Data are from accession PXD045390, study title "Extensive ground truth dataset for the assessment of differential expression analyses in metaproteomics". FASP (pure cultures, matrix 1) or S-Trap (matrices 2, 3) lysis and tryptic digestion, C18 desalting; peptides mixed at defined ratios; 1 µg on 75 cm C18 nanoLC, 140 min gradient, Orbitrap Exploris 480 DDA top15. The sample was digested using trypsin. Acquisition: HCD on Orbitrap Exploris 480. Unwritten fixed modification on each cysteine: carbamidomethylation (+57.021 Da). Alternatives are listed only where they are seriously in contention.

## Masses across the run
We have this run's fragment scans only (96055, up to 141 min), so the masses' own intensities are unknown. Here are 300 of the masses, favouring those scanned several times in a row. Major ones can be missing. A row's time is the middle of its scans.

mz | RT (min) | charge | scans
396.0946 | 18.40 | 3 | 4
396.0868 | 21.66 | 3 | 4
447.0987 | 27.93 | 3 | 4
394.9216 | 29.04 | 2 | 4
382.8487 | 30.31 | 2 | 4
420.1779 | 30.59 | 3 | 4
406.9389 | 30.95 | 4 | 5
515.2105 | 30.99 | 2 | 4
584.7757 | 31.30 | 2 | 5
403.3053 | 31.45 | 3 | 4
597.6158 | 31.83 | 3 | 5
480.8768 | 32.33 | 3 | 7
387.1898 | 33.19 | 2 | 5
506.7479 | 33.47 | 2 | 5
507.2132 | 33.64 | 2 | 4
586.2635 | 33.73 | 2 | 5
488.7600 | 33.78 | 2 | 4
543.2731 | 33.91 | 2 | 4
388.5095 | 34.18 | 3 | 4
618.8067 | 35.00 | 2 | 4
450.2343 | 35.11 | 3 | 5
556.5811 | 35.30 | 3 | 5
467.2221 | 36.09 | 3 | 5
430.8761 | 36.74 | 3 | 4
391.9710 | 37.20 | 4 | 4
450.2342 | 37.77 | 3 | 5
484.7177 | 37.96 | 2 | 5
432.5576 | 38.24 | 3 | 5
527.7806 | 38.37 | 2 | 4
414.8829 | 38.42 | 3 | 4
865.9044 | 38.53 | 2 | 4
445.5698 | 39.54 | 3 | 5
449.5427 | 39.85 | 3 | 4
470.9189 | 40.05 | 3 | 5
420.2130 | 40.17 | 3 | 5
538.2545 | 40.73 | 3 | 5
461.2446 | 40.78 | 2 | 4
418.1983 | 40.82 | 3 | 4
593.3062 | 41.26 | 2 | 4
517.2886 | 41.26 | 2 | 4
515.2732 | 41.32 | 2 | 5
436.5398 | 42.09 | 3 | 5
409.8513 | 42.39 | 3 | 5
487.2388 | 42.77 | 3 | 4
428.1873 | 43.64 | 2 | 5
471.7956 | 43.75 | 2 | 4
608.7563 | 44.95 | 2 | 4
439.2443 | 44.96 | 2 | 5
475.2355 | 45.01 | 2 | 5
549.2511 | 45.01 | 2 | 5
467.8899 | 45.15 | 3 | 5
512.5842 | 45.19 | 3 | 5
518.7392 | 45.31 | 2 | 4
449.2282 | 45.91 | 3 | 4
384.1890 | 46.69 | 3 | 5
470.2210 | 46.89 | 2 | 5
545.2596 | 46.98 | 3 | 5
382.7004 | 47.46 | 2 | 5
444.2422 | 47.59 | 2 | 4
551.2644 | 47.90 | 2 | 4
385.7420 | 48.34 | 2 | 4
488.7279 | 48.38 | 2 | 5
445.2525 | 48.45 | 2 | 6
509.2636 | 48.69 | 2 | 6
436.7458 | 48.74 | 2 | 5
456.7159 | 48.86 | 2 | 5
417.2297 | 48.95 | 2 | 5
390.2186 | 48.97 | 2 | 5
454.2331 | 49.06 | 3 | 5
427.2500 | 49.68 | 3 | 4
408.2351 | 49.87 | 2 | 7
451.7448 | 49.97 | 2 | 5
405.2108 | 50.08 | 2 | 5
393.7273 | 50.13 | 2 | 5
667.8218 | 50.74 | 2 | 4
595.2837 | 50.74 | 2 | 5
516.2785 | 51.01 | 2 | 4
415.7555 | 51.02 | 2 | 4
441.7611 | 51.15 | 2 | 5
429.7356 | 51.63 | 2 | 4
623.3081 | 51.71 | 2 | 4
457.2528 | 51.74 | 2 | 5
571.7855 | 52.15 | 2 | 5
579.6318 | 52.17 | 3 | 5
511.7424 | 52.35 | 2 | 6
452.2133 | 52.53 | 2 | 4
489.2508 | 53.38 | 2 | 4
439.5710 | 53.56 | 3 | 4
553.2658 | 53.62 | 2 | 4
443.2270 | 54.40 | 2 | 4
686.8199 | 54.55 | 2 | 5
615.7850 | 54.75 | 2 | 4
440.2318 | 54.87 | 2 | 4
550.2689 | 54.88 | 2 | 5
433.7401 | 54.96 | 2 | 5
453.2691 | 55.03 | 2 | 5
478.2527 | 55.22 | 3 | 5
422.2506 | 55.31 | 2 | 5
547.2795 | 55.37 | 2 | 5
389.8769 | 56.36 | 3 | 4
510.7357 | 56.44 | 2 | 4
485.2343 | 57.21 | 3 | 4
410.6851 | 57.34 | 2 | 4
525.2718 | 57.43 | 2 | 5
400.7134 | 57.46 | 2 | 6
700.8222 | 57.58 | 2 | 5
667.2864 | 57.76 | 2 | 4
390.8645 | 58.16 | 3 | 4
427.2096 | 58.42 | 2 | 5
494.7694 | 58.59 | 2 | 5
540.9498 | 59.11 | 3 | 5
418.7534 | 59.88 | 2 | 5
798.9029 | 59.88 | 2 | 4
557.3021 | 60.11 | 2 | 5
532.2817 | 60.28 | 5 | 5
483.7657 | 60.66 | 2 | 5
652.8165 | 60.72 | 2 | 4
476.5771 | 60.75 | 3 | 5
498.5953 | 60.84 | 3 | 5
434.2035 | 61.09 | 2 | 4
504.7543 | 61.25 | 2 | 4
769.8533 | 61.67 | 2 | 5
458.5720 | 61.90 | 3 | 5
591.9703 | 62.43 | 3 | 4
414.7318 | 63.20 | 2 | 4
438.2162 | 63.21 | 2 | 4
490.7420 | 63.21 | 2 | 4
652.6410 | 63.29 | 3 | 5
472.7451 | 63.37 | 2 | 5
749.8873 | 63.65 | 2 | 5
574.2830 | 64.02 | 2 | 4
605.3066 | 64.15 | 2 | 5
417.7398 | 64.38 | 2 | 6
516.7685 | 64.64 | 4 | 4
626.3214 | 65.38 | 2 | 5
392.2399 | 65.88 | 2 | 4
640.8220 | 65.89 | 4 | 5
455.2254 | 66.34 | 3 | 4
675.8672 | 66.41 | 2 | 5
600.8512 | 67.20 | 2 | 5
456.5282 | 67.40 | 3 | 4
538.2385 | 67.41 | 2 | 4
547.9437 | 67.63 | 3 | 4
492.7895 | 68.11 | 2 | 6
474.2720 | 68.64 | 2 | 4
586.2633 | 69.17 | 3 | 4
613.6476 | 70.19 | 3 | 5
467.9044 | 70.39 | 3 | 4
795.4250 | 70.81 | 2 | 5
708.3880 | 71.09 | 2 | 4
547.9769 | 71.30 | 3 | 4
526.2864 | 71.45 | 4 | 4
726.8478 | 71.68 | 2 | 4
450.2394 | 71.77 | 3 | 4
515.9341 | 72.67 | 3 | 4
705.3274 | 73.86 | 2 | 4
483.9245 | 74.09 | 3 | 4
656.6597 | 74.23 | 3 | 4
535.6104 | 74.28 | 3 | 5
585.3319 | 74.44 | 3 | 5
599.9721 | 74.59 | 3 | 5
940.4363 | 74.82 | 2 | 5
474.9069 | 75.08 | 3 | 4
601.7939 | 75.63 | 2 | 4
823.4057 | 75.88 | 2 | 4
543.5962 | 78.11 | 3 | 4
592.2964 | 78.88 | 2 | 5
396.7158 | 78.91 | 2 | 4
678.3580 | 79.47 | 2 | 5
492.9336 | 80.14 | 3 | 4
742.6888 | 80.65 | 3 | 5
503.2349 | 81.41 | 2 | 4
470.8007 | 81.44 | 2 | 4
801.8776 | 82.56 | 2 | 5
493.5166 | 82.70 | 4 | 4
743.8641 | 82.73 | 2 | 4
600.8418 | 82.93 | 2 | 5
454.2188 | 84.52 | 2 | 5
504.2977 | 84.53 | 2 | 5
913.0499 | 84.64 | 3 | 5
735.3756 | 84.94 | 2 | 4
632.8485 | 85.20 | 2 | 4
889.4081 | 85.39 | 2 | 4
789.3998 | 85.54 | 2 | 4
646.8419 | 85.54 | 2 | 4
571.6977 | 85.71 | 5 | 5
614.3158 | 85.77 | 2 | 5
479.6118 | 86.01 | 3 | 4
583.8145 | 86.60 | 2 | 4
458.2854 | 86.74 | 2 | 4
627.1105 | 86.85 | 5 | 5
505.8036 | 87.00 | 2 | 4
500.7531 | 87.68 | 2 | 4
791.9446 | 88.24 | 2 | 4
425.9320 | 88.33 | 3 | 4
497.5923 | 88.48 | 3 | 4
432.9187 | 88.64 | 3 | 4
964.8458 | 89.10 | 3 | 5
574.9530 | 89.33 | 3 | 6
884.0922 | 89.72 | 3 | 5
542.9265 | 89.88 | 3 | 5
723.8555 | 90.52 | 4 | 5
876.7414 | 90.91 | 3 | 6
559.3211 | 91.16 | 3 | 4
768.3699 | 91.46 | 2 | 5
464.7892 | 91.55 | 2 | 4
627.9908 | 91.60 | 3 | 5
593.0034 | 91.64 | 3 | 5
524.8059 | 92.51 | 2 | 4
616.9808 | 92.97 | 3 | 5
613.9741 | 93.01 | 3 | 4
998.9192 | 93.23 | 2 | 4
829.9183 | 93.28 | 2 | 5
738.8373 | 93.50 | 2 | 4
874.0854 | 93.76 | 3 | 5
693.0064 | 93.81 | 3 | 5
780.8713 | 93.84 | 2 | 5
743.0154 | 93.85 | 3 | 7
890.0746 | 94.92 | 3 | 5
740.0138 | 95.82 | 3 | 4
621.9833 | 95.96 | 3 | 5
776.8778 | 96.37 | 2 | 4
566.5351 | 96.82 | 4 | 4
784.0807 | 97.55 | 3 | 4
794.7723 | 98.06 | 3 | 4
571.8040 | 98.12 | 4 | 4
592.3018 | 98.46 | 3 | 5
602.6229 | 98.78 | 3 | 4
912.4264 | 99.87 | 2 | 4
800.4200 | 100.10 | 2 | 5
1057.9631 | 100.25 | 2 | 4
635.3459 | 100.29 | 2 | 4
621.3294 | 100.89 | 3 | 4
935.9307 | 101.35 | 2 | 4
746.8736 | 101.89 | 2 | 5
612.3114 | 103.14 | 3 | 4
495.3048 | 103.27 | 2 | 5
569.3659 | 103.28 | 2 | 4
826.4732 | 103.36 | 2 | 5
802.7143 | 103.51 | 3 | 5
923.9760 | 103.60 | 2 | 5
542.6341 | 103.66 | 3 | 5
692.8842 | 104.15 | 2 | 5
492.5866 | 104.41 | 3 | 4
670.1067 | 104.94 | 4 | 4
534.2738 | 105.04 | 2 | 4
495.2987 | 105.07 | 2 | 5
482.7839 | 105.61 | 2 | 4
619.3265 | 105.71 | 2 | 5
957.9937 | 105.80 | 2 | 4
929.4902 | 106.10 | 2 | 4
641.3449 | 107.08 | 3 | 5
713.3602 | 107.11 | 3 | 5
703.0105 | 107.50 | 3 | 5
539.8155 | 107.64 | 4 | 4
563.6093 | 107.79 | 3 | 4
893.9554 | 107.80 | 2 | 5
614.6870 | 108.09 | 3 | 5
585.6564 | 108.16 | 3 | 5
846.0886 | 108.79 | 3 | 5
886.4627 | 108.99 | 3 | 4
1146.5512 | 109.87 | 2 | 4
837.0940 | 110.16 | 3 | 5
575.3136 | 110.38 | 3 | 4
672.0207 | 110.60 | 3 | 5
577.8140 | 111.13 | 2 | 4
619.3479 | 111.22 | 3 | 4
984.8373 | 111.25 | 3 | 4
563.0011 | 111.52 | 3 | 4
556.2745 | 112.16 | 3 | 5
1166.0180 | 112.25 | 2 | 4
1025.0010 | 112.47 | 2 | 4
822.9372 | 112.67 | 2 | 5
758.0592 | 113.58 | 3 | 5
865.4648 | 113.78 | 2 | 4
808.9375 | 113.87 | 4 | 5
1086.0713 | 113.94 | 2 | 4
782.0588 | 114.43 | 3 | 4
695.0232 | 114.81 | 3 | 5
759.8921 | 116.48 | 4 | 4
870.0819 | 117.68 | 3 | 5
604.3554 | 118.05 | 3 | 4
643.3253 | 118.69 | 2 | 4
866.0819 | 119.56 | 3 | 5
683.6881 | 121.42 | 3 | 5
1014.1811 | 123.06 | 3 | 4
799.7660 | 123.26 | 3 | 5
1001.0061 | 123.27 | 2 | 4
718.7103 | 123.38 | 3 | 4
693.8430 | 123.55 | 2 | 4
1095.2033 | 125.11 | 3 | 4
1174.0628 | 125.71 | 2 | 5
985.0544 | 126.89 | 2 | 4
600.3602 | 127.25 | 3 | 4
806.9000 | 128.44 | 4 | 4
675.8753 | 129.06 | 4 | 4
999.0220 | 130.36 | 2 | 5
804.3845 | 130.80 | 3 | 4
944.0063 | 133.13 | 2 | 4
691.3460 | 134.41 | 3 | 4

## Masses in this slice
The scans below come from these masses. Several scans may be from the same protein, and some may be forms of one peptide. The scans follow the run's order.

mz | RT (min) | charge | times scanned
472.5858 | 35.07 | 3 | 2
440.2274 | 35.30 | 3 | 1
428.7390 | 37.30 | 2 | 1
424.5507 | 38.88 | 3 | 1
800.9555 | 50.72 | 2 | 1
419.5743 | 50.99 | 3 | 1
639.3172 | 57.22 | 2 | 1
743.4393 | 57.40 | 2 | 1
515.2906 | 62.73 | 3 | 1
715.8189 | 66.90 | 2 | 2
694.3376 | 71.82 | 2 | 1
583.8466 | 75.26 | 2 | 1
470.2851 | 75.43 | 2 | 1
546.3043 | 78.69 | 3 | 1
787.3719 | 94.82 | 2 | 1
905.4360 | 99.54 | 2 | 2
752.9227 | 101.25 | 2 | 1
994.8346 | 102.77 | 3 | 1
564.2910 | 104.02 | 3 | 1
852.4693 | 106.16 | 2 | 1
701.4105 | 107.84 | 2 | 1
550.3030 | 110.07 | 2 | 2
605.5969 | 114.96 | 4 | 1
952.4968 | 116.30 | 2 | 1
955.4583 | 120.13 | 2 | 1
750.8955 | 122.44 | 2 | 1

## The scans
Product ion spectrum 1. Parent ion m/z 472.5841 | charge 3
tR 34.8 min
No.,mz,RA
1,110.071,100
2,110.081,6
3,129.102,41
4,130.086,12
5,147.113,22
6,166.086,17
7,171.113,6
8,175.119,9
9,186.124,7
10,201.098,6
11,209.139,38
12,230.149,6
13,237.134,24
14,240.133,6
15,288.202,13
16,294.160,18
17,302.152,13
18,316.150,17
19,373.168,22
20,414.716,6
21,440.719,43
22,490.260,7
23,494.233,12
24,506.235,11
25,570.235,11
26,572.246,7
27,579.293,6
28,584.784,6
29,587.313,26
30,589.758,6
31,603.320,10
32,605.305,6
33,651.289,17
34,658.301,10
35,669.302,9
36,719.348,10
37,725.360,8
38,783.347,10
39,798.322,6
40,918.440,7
Peptide: no reliable match

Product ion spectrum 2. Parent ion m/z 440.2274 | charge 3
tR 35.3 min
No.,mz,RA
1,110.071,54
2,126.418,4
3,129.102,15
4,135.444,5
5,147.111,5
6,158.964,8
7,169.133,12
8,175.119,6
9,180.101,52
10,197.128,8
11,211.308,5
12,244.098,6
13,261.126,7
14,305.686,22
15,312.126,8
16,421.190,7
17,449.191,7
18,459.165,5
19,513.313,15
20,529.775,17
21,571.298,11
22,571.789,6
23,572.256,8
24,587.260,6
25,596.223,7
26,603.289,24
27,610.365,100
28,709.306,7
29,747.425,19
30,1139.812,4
Peptide: LM(ox)SSHHPGIRPA [45%]; else LM(ox)SSHHPGLRPA [45%]
Protein: HTH-type transcriptional regulator TtuA (pRL120410, Q1M453, Rhizobium johnstonii)
Peak assignments for the leading candidate: 513.313 is y5; 610.365 is y6 +P; 305.686 is y6(2+); 747.425 is y7 +H; 529.775 is y10(2+) +SSH; 603.289 is y11(2+) +M(ox); 261.126 is b2 +LM(ox); 709.306 is b6; 571.298 is y11-CH4SO(2+); 197.128 is b2-CH4SO; 449.191 is int. SSHH; 459.165 is int. M(ox)SSH; 110.071 is immonium H

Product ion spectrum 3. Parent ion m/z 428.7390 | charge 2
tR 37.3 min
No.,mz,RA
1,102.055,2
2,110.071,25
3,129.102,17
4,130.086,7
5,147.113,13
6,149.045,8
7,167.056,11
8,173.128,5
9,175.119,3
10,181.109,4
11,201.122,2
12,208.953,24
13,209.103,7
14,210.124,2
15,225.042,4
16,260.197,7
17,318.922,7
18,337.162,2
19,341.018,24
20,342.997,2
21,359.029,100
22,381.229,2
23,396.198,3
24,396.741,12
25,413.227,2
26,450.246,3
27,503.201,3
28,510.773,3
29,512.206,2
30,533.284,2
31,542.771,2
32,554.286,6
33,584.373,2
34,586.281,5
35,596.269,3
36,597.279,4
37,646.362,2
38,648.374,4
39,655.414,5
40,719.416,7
Peptide: HAQLM(ox)LK [99%]
Protein: HTH-type transcriptional regulator TtuA (pRL120410, Q1M453, Rhizobium johnstonii)
Peak assignments: 147.113 is y1 +K; 260.197 is y2 +L; 648.374 is y5 +QLM(ox); 719.416 is y6 +A; 209.103 is b2 +HA; 337.162 is b3 +Q; 450.246 is b4 +L; 597.279 is b5 +M(ox); 129.102 is y1-H2O; 130.086 is y1-NH3; 584.373 is y5-CH4SO; 655.414 is y6-CH4SO; 533.284 is b5-CH4SO; 181.109 is a2; 396.741 is prec-CH4SO(2+); 110.071 is immonium H

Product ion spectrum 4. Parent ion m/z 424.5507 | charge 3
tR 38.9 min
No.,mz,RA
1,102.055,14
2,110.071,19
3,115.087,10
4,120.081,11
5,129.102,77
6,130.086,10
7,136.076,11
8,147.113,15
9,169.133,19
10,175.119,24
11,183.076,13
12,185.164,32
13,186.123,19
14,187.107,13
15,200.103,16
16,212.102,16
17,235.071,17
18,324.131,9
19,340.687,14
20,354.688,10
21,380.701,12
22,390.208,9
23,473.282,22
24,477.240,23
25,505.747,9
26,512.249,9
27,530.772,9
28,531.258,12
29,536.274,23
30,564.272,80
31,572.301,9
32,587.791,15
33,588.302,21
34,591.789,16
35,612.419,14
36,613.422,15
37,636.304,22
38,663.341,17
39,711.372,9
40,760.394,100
Peptide: unknown

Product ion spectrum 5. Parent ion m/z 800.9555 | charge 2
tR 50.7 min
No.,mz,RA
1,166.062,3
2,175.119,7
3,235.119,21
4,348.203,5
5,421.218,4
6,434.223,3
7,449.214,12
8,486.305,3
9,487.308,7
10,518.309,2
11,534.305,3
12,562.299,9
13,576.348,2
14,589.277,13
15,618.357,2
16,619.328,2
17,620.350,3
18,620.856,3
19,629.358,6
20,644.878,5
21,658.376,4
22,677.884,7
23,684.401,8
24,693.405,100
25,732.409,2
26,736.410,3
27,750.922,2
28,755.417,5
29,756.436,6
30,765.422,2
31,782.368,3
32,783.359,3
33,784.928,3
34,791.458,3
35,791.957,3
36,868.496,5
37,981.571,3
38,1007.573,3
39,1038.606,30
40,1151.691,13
Peptide: RFSLDLLQIGPGQR picked at isotope +1 [75%]
Protein: Multicopper oxidase (cumA, Q1MIW1, Rhizobium johnstonii), if the peptide is right
Peak assignments: 175.119 is y1 +R; 755.417 is y7; 868.496 is y8 +L; 981.571 is y9 +L; 619.328 is b5; 732.409 is b6 +L; 620.856 is b11(2+); 791.458 is prec-H2O(2+); 791.957 is prec-H2O(2+)+i

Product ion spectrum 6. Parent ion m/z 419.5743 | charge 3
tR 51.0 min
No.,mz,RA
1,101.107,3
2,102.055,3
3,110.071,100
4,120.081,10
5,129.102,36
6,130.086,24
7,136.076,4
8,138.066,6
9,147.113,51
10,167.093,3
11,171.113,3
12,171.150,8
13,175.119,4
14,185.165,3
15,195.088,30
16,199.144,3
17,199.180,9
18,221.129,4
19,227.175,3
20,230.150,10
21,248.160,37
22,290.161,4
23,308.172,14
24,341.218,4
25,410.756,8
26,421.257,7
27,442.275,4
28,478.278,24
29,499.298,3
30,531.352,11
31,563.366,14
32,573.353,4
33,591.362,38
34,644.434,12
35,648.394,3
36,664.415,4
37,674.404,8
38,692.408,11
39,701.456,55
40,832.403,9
Peptide: LLVVTDDKPEK [35%]
Protein: Microcystinase C (pRL110499, Q1M5N7, Rhizobium johnstonii), if the peptide is right
Peak assignments: 147.113 is y1 +K; 832.403 is y7; 227.175 is b2 +LL; 129.102 is y1-H2O; 130.086 is y1-NH3; 199.180 is a2; 101.107 is immonium K; 102.055 is immonium E
Probably mixed in: HGLIGLTK (2+, m/z 419.76): 195.088 is b2; 248.160 is y2; 308.172 is b3; 421.257 is b4; 478.278 is b5; 531.352 is y5; 591.362 is b6; 644.434 is y6; 692.408 is b7; 701.456 is y7

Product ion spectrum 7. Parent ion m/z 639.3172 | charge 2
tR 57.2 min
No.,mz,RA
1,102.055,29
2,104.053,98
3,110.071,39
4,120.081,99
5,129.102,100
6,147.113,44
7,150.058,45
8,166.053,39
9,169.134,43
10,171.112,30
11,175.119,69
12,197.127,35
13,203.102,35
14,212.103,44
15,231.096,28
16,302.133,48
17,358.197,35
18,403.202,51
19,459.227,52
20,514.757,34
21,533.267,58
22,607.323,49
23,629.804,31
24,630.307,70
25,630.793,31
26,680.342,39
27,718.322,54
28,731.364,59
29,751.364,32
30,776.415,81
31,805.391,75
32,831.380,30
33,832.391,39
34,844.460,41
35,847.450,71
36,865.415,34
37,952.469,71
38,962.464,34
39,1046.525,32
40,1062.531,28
Peptide: TEAMLTEAGPTR picked at isotope +1 [85%]
Protein: Multicopper oxidase (cumA, Q1MIW1, Rhizobium johnstonii)
Peak assignments: 175.119 is y1 +R; 731.364 is y7; 844.460 is y8 +L; 1046.525 is y10 +AM; 231.096 is b2 +TE; 302.133 is b3 +A; 514.757 is y10-H2O(2+); 203.102 is a2; 629.804 is prec-H2O(2+); 102.055 is immonium E; 104.053 is immonium M; 630.307 is prec-H2O(2+)+i

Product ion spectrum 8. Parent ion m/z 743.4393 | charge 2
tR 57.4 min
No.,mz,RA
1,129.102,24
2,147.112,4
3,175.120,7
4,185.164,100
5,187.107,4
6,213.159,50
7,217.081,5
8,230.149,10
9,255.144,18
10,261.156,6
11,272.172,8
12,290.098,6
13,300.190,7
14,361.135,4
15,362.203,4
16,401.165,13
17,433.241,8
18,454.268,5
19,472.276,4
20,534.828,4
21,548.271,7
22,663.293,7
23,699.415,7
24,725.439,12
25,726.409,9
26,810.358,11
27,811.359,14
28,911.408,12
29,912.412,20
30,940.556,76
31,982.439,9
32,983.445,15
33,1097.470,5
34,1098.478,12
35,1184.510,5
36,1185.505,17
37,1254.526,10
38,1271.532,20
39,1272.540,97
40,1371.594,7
Peptide: unidentified
Part of the spectrum fits: IVSSDATFDDATNK (2+, m/z 742.35): 147.112 is y1; 213.159 is b2; 261.156 is y2; 300.190 is b3; 362.203 is y3; 433.241 is y4; 548.271 is y5; 663.293 is y6; 810.358 is y7; 911.408 is y8; 1097.470 is y10; 1184.510 is y11; 1271.532 is y12

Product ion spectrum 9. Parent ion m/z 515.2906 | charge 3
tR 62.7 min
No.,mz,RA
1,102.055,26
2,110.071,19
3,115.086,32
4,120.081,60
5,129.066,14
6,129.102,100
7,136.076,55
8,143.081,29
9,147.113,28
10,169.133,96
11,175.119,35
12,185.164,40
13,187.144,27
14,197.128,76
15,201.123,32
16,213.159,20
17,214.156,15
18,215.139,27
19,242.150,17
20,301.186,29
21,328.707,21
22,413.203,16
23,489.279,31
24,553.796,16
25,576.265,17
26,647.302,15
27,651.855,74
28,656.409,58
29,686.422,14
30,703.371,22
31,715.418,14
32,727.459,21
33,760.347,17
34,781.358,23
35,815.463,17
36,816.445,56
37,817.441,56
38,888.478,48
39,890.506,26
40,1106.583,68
Peptide: AGLPVSEYAPNAVKK [90%]
Protein: Crossover junction endodeoxyribonuclease RuvC (ruvC, Q1MC56, Rhizobium johnstonii)
Peak assignments: 147.113 is y1 +K; 656.409 is y6; 328.707 is y6(2+); 890.506 is y8 +YA; 1106.583 is y10 +SE; 553.796 is y10(2+); 651.855 is y12(2+) +PV; 129.066 is b2 +AG; 242.150 is b3 +L; 129.102 is y1-H2O; 214.156 is a3; 413.203 is int. PVSE; 576.265 is int. PVSEY; 647.302 is int. PVSEYA; 102.055 is immonium E; 136.076 is immonium Y

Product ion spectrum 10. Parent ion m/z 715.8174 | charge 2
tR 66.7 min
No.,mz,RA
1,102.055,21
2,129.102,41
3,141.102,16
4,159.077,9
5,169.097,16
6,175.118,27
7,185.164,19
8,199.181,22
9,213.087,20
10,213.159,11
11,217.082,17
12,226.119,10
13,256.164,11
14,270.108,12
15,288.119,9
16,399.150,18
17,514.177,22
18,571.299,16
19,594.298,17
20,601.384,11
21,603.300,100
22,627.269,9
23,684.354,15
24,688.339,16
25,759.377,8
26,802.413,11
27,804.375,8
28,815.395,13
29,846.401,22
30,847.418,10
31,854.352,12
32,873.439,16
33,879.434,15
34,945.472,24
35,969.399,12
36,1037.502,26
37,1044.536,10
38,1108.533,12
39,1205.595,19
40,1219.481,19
Peptide: unknown

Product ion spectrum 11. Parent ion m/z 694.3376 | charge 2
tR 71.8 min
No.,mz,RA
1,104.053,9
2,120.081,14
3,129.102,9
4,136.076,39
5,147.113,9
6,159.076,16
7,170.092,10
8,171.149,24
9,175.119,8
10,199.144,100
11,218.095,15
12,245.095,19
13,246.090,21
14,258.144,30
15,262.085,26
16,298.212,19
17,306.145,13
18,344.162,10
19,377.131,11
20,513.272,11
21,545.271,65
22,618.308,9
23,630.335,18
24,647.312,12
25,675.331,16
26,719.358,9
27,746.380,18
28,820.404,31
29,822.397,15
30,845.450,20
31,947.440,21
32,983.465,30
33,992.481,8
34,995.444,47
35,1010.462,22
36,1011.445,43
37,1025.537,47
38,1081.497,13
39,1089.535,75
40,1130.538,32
Peptide: TGVFYTTDDIQK [99%]
Protein: Prevent-host-death protein (RL1268, Q1MJU6, Rhizobium johnstonii)
Peak assignments: 147.113 is y1 +K; 618.308 is y5; 719.358 is y6 +T; 820.404 is y7 +T; 983.465 is y8 +Y; 1130.538 is y9 +F; 159.076 is b2 +TG; 258.144 is b3 +V; 129.102 is y1-H2O; 120.081 is immonium F; 136.076 is immonium Y
Probably mixed in: AAYAGMFGPTTGDK (2+, m/z 693.82): 306.145 is b3; 675.331 is y7; 822.397 is y8; 1010.462 is y10; 1081.497 is y11

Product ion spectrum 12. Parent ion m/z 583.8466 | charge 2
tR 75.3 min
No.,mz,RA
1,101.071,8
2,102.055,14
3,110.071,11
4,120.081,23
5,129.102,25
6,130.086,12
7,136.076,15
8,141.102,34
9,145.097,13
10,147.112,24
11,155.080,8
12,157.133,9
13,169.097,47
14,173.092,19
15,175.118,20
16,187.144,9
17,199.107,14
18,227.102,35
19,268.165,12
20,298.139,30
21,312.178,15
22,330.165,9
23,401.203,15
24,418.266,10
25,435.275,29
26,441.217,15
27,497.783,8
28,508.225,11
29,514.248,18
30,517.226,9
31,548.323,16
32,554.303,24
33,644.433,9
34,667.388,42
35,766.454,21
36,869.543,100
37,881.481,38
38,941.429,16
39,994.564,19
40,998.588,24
Peptide: APEPQLLTAVK [99%]
Protein: Multicopper oxidase (cumA, Q1MIW1, Rhizobium johnstonii)
Peak assignments: 147.112 is y1 +K; 418.266 is y4 +TAV; 644.433 is y6 +LL; 869.543 is y8 +PQ; 435.275 is y8(2+); 998.588 is y9 +E; 548.323 is y10(2+) +P; 169.097 is b2 +AP; 298.139 is b3 +E; 129.102 is y1-H2O; 130.086 is y1-NH3; 141.102 is a2; 145.097 is int. TA-CO; 155.080 is int. TA-H2O; 173.092 is int. TA; 199.107 is int. PE-CO; 227.102 is int. PE; 101.071 is immonium Q; 102.055 is immonium E

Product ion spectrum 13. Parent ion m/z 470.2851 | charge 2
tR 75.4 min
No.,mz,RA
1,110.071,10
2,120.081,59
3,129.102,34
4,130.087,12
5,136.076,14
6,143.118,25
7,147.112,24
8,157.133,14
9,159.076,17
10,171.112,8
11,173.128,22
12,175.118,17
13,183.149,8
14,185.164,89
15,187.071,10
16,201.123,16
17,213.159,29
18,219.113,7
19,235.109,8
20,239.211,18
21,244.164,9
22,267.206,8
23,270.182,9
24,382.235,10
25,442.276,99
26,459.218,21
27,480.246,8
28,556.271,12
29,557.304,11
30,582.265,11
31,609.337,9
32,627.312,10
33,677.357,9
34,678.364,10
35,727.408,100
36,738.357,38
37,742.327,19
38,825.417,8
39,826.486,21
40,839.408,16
Peptide: IVGIDPGLR [99%]
Protein: Crossover junction endodeoxyribonuclease RuvC (ruvC, Q1MC56, Rhizobium johnstonii)
Peak assignments: 175.118 is y1 +R; 442.276 is y4 +PGL; 557.304 is y5 +D; 727.408 is y7 +GI; 826.486 is y8 +V; 213.159 is b2 +IV; 270.182 is b3 +G; 185.164 is a2; 143.118 is int. GI-CO; 171.112 is int. GI
Probably mixed in: KNSEPLDFDFAK (3+, m/z 470.90): 147.112 is y1; 459.218 is b4; 480.246 is y4; 556.271 is b5; 627.312 is y5

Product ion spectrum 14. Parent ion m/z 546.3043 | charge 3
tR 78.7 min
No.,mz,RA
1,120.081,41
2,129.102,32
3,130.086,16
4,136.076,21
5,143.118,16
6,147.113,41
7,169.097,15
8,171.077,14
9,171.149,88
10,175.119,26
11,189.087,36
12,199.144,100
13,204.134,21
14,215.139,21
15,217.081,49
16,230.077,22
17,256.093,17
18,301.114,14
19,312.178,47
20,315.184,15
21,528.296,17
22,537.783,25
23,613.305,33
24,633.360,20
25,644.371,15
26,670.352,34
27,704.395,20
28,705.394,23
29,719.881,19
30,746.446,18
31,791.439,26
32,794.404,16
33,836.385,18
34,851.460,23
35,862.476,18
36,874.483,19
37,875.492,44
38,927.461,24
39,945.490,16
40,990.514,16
Peptide: VVVPTTLNSISVDHR [90%]
Protein: DUF521 domain-containing protein (pRL120183, Q1M4S5, Rhizobium johnstonii)
Peak assignments: 175.119 is y1 +R; 312.178 is y2 +H; 613.305 is y5 +SVD; 927.461 is y8 +NSI; 670.352 is y12(2+); 719.881 is y13(2+) +V; 199.144 is b2 +VV; 171.149 is a2

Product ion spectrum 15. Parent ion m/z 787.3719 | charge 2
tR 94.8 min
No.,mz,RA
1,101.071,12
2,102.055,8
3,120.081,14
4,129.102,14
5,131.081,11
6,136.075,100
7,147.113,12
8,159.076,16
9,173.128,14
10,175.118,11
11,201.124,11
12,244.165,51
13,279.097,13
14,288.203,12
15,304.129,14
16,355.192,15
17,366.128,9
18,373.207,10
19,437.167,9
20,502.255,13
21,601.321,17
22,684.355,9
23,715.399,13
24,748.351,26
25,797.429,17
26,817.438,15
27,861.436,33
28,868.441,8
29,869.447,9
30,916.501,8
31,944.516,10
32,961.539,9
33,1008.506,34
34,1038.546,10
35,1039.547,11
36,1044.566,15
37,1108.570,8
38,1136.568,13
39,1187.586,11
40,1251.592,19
Peptide: ASYDQFLM(ox)VEEPK picked at isotope +1 [90%]
Protein: DNA-directed RNA polymerase subunit beta (rpoB, Q1MIE9, Rhizobium johnstonii)
Peak assignments: 147.113 is y1 +K; 244.165 is y2 +P; 373.207 is y3 +E; 502.255 is y4 +E; 601.321 is y5 +V; 748.351 is y6 +M(ox); 861.436 is y7 +L; 1008.506 is y8 +F; 1136.568 is y9 +Q; 1251.592 is y10 +D; 159.076 is b2 +AS; 437.167 is b4 +YD; 129.102 is y1-H2O; 355.192 is y3-H2O; 684.355 is y6-CH4SO; 1187.586 is y10-CH4SO; 304.129 is b3-H2O; 131.081 is a2; 279.097 is int. YD; 366.128 is int. SYD; 101.071 is immonium Q; 102.055 is immonium E; 120.081 is immonium F; 136.075 is immonium Y

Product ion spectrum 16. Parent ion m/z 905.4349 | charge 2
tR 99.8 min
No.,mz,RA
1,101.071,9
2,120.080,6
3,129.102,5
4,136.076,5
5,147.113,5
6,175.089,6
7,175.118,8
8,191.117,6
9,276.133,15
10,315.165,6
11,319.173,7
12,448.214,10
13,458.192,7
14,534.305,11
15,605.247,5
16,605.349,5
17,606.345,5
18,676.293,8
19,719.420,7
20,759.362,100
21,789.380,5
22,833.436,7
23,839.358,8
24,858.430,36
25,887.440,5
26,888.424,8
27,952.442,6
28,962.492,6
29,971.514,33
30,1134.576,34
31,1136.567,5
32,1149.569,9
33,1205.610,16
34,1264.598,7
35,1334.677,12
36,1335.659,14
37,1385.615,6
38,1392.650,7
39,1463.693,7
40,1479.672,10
Peptide: AFGAEEAYLVPVDESGR [70%]; else AFGAEEAYIVPVDESGR [25%]
Protein: Glyoxalase family protein (RL4704, Q1MA53, Rhizobium johnstonii)
Peak assignments for the leading candidate: 175.118 is y1 +R; 319.173 is y3 +SG; 448.214 is y4 +E; 759.362 is y7 +PVD; 858.430 is y8 +V; 971.514 is y9 +L; 1134.576 is y10 +Y; 1205.610 is y11 +A; 1463.693 is y13 +EE; 276.133 is b3 +AFG; 676.293 is b7; 839.358 is b8 +Y; 952.442 is b9 +L; 191.117 is a2; 120.080 is immonium F; 136.076 is immonium Y

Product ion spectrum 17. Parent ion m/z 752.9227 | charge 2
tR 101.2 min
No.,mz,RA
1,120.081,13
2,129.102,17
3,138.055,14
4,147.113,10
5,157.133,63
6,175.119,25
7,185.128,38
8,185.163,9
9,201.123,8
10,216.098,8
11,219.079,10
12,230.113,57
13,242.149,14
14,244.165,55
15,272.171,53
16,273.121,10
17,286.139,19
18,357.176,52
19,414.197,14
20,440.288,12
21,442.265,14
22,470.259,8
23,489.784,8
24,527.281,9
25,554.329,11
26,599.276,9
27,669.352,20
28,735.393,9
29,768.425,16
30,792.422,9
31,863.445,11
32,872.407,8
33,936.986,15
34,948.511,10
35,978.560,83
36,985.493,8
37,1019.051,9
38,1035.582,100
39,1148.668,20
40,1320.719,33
Peptide: AIGDLGPLVDNPVPK [99%]
Protein: Multicopper oxidase (cumA, Q1MIW1, Rhizobium johnstonii)
Peak assignments: 147.113 is y1 +K; 244.165 is y2 +P; 440.288 is y4 +PV; 554.329 is y5 +N; 669.352 is y6 +D; 768.425 is y7 +V; 978.560 is y9 +PL; 489.784 is y9(2+); 1035.582 is y10 +G; 1148.668 is y11 +L; 1320.719 is y13 +GD; 185.128 is b2 +AI; 242.149 is b3 +G; 357.176 is b4 +D; 470.259 is b5 +L; 527.281 is b6 +G; 129.102 is y1-H2O; 157.133 is a2; 442.265 is a5; 286.139 is int. IGD

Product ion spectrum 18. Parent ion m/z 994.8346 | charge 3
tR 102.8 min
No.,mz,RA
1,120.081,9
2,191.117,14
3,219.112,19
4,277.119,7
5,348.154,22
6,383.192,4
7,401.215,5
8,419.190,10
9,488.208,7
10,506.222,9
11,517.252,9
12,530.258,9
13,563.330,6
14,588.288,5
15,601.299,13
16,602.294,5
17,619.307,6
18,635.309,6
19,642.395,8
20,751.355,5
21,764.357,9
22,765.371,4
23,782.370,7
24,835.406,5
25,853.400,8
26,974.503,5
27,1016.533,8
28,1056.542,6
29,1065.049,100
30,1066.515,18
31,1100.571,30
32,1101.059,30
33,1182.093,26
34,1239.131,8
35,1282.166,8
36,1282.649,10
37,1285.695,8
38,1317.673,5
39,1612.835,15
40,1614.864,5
Peptide: AFEASLYAPPGQHPETPTLCTAPITVGR picked at isotope +1 [90%]
Protein: Microcystinase C (pRL110499, Q1M5N7, Rhizobium johnstonii)
Peak assignments: 642.395 is y6; 974.503 is y9 +CTA; 1285.695 is y12 +PTL; 1612.835 is y15 +PET; 1016.533 is y19(2+); 1065.049 is y20(2+) +P; 1100.571 is y21(2+) +A; 1182.093 is y22(2+) +Y; 1282.166 is y24(2+) +SL; 1317.673 is y25(2+) +A; 219.112 is b2 +AF; 348.154 is b3 +E; 419.190 is b4 +A; 506.222 is b5 +S; 619.307 is b6 +L; 782.370 is b7 +Y; 853.400 is b8 +A; 1056.542 is y20-NH3(2+); 488.208 is b5-H2O; 601.299 is b6-H2O; 764.357 is b7-H2O; 835.406 is b8-H2O; 191.117 is a2; 277.119 is int. FE; 517.252 is int. PPGQH; 120.081 is immonium F

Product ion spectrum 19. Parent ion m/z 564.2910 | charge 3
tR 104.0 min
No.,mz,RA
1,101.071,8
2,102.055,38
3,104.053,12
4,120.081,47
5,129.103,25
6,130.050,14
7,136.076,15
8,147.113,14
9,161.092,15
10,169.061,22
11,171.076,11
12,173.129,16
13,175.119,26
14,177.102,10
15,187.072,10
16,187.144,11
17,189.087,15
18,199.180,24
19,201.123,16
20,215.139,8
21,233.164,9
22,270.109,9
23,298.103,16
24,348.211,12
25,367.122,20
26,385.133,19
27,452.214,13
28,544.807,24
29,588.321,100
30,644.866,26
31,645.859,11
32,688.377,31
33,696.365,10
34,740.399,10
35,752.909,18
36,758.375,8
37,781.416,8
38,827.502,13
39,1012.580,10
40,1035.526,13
Peptide: EGESLSSLIEDSLRR [99%]
Protein: Prevent-host-death protein (RL1268, Q1MJU6, Rhizobium johnstonii)
Peak assignments: 175.119 is y1 +R; 544.807 is y9(2+); 588.321 is y10(2+) +S; 644.866 is y11(2+) +L; 688.377 is y12(2+) +S; 752.909 is y13(2+) +E; 781.416 is y14(2+) +G; 187.072 is b2 +EG; 758.375 is y6-NH3; 169.061 is b2-H2O; 298.103 is b3-H2O; 385.133 is b4-H2O; 102.055 is a1; 173.129 is int. SL-CO; 201.123 is int. SL

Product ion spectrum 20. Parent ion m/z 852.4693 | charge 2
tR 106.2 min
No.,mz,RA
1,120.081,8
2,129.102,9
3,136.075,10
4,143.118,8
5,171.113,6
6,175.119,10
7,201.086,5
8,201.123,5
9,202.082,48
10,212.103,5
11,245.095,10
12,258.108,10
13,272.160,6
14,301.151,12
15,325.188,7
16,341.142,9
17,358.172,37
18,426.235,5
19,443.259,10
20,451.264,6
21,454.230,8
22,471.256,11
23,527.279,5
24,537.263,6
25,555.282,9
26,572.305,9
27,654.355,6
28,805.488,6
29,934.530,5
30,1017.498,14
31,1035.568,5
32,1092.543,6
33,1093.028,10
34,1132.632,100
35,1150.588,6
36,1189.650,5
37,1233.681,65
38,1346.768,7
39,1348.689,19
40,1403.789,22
Peptide: SNVGITPTEAGLILYR [99%]
Protein: HTH-type transcriptional regulator TtuA (pRL120410, Q1M453, Rhizobium johnstonii)
Peak assignments: 175.119 is y1 +R; 451.264 is y3 +LY; 805.488 is y7; 934.530 is y8 +E; 1132.632 is y10 +PT; 1233.681 is y11 +T; 1346.768 is y12 +I; 1403.789 is y13 +G; 202.082 is b2 +SN; 301.151 is b3 +V; 358.172 is b4 +G; 471.256 is b5 +I; 572.305 is b6 +T; 341.142 is b4-NH3; 454.230 is b5-NH3; 555.282 is b6-NH3; 443.259 is a5; 143.118 is int. GI-CO; 171.113 is int. GI; 201.086 is int. EA; 258.108 is int. EAG; 272.160 is int. GIT; 136.075 is immonium Y

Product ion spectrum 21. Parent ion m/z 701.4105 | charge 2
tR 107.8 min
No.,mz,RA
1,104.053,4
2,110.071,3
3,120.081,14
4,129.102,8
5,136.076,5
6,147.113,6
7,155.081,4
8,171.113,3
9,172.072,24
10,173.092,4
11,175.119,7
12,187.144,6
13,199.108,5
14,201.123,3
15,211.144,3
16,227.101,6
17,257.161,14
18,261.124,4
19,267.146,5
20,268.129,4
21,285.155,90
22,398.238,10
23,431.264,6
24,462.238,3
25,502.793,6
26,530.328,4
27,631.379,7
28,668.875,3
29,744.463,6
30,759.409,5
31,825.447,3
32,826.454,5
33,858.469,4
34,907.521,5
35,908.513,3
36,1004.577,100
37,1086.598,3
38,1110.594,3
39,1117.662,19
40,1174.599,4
Peptide: NGLLPYLTVGGAVK [99%]
Protein: Glyoxalase family protein (RL4704, Q1MA53, Rhizobium johnstonii)
Peak assignments: 147.113 is y1 +K; 431.264 is y5; 530.328 is y6 +V; 631.379 is y7 +T; 744.463 is y8 +L; 907.521 is y9 +Y; 1004.577 is y10 +P; 502.793 is y10(2+); 1117.662 is y11 +L; 172.072 is b2 +NG; 285.155 is b3 +L; 398.238 is b4 +L; 129.102 is y1-H2O; 267.146 is b3-H2O; 268.129 is b3-NH3; 257.161 is a3; 171.113 is int. GL; 201.123 is int. TV; 211.144 is int. LP; 261.124 is int. PY; 136.076 is immonium Y

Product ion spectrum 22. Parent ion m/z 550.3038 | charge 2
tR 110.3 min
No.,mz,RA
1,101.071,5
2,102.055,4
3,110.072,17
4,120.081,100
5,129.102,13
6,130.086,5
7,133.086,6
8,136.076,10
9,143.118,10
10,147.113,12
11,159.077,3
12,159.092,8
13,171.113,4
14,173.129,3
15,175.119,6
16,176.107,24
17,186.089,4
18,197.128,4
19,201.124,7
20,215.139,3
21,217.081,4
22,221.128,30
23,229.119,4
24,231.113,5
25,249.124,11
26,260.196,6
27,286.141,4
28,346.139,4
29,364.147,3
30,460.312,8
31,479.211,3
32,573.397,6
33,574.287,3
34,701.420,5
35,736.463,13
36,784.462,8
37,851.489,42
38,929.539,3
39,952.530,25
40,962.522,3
Peptide: FTDYLSLLK [99%]
Protein: Nuclear transport factor 2 family protein (RL0271, Q1MMP1, Rhizobium johnstonii)
Peak assignments: 147.113 is y1 +K; 260.196 is y2 +L; 460.312 is y4 +SL; 573.397 is y5 +L; 736.463 is y6 +Y; 851.489 is y7 +D; 952.530 is y8 +T; 249.124 is b2 +FT; 364.147 is b3 +D; 129.102 is y1-H2O; 130.086 is y1-NH3; 231.113 is b2-H2O; 346.139 is b3-H2O; 221.128 is a2; 173.129 is int. LS-CO; 201.124 is int. LS; 217.081 is int. TD; 479.211 is int. DYLS; 120.081 is immonium F; 136.076 is immonium Y

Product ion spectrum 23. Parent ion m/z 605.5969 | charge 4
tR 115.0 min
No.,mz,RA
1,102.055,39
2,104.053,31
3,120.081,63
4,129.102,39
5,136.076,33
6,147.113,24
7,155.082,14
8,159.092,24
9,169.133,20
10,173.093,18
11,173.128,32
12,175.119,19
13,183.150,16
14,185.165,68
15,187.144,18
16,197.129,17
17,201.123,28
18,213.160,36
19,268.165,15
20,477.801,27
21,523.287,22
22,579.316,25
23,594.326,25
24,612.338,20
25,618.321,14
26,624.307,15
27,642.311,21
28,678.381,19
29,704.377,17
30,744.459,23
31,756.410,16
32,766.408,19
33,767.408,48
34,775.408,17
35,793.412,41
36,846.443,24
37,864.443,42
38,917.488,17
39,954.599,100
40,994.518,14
Peptide: none found

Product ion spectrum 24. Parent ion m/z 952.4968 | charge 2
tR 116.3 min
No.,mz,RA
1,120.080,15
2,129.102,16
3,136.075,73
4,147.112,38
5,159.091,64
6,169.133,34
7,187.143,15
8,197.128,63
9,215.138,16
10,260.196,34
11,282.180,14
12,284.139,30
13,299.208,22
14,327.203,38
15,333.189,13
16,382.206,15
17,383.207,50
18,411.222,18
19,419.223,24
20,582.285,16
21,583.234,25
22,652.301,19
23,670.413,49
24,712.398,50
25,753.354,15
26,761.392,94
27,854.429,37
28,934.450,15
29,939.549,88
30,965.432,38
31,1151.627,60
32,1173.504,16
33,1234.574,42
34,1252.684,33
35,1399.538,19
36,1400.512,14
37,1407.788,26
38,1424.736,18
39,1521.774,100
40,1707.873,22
Peptide: VPWPGDTPDPTAPLAELK [98%]
Protein: Multicopper oxidase (cumA, Q1MIW1, Rhizobium johnstonii)
Peak assignments: 147.112 is y1 +K; 260.196 is y2 +L; 670.413 is y6; 939.549 is y9 +PTA; 1151.627 is y11 +PD; 1252.684 is y12 +T; 1424.736 is y14 +GD; 1521.774 is y15 +P; 761.392 is y15(2+); 854.429 is y16(2+) +W; 197.128 is b2 +VP; 383.207 is b3 +W; 652.301 is b6 +PGD; 753.354 is b7 +T; 965.432 is b9 +PD; 1234.574 is b12 +PTA; 129.102 is y1-H2O; 169.133 is a2; 282.180 is int. APL; 284.139 is int. PW; 411.222 is int. PLAE; 583.234 is int. PGDTPD; 159.091 is immonium W

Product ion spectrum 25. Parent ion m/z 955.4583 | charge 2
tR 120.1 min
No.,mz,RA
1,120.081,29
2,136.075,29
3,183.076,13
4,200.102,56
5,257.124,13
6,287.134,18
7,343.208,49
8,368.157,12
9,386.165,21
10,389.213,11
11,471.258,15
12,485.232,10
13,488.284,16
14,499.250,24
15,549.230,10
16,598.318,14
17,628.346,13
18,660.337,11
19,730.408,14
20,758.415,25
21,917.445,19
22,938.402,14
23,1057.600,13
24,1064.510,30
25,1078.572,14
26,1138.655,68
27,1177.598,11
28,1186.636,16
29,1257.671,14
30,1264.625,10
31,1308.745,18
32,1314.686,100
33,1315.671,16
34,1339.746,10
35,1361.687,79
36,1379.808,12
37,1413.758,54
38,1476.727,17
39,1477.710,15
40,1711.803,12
Peptide: AQSFDPSLFSAMGIDPAR [99%]
Protein: Microcystinase C (pRL110499, Q1M5N7, Rhizobium johnstonii)
Peak assignments: 343.208 is y3 +PAR; 628.346 is y6 +GID; 917.445 is y9 +SAM; 1064.510 is y10 +F; 1177.598 is y11 +L; 1264.625 is y12 +S; 1361.687 is y13 +P; 1476.727 is y14 +D; 200.102 is b2 +AQ; 287.134 is b3 +S; 549.230 is b5 +FD; 183.076 is b2-NH3; 120.081 is immonium F

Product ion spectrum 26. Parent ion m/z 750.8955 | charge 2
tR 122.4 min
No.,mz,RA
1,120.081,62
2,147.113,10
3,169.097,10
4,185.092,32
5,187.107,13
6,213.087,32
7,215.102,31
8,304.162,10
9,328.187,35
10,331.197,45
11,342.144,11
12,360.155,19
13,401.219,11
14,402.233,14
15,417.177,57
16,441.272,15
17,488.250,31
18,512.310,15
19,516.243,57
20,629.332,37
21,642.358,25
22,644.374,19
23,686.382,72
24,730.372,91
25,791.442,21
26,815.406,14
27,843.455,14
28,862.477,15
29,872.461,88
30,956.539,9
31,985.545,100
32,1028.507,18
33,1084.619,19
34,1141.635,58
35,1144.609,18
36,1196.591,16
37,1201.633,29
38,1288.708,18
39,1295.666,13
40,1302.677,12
Peptide: DPFGVLWGLNAPSK [99%]
Protein: Glyoxalase family protein (RL4704, Q1MA53, Rhizobium johnstonii)
Peak assignments: 147.113 is y1 +K; 331.197 is y3 +PS; 402.233 is y4 +A; 686.382 is y7 +GLN; 872.461 is y8 +W; 985.545 is y9 +L; 1084.619 is y10 +V; 1141.635 is y11 +G; 1288.708 is y12 +F; 213.087 is b2 +DP; 360.155 is b3 +F; 417.177 is b4 +G; 516.243 is b5 +V; 629.332 is b6 +L; 815.406 is b7 +W; 342.144 is b3-H2O; 185.092 is a2; 488.250 is a5; 169.097 is int. AP; 304.162 is int. FGV; 401.219 is int. PFGV; 120.081 is immonium F

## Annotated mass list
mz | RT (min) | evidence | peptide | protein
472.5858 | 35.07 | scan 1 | unknown | -
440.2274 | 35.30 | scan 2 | LM(ox)SSHHPGIRPA (I or L uncertain) | HTH-type transcriptional regulator TtuA (Q1M453)
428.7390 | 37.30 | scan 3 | HAQLM(ox)LK | HTH-type transcriptional regulator TtuA (Q1M453)
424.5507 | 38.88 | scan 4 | unknown | -
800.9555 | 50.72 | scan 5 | RFSLDLLQIGPGQR picked at isotope +1 (uncertain) | cumA, if the peptide is right
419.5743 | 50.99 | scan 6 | LLVVTDDKPEK (only a guess) | Microcystinase C (Q1M5N7), if the peptide is right
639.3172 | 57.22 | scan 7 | TEAMLTEAGPTR picked at isotope +1 | cumA
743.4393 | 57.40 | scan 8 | unknown | -
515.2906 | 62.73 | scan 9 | AGLPVSEYAPNAVKK | ruvC
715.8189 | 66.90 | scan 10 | unknown | -
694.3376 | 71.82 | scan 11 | TGVFYTTDDIQK | Prevent-host-death protein (Q1MJU6)
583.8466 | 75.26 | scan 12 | APEPQLLTAVK | cumA
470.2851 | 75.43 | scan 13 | IVGIDPGLR | ruvC
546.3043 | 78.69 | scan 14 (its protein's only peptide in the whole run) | VVVPTTLNSISVDHR | DUF521 domain-containing protein (Q1M4S5) (rests on one peptide)
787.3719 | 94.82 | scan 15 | ASYDQFLM(ox)VEEPK picked at isotope +1 | rpoB
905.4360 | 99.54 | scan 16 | AFGAEEAYLVPVDESGR (I or L uncertain) | Glyoxalase family protein (Q1MA53)
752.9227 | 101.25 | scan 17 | AIGDLGPLVDNPVPK | cumA
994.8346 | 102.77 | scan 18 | AFEASLYAPPGQHPETPTLCTAPITVGR picked at isotope +1 | Microcystinase C (Q1M5N7)
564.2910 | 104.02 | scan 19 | EGESLSSLIEDSLRR | Prevent-host-death protein (Q1MJU6)
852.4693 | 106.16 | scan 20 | SNVGITPTEAGLILYR | HTH-type transcriptional regulator TtuA (Q1M453)
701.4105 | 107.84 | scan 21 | NGLLPYLTVGGAVK | Glyoxalase family protein (Q1MA53)
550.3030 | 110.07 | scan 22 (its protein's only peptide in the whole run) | FTDYLSLLK | Nuclear transport factor 2 family protein (Q1MMP1) (rests on one peptide)
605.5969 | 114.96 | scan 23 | unknown | -
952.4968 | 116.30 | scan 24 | VPWPGDTPDPTAPLAELK | cumA
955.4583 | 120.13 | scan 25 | AQSFDPSLFSAMGIDPAR | Microcystinase C (Q1M5N7)
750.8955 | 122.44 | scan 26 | DPFGVLWGLNAPSK | Glyoxalase family protein (Q1MA53)

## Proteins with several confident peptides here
- Scans 2, 3 and 20: 3 peptides of HTH-type transcriptional regulator TtuA (pRL120410, Q1M453, Rhizobium johnstonii). These scans cover residues 53-75 and 301-312 of its 312 residues.
- Scans 7, 12, 17 and 24: 4 peptides of Multicopper oxidase (cumA, Q1MIW1, Rhizobium johnstonii). These scans cover residues 35-57, 308-322 and 361-378 of its 463 residues. Scan 5 may belong here too.
- Scans 9 and 13: 2 peptides of Crossover junction endodeoxyribonuclease RuvC (ruvC, Q1MC56, Rhizobium johnstonii). These scans cover residues 7-15 and 99-113 of its 169 residues.
- Scans 11 and 19: 2 peptides of Prevent-host-death protein (RL1268, Q1MJU6, Rhizobium johnstonii). These scans cover residues 25-39 and 64-75 of its 93 residues.
- Scans 16, 21 and 26: 3 peptides of Glyoxalase family protein (RL4704, Q1MA53, Rhizobium johnstonii). These scans cover residues 17-30, 38-54 and 127-140 of its 140 residues.
- Scans 18 and 25: 2 peptides of Microcystinase C (pRL110499, Q1M5N7, Rhizobium johnstonii). These scans cover residues 24-51 and 411-428 of its 491 residues. Scan 6 may belong here too.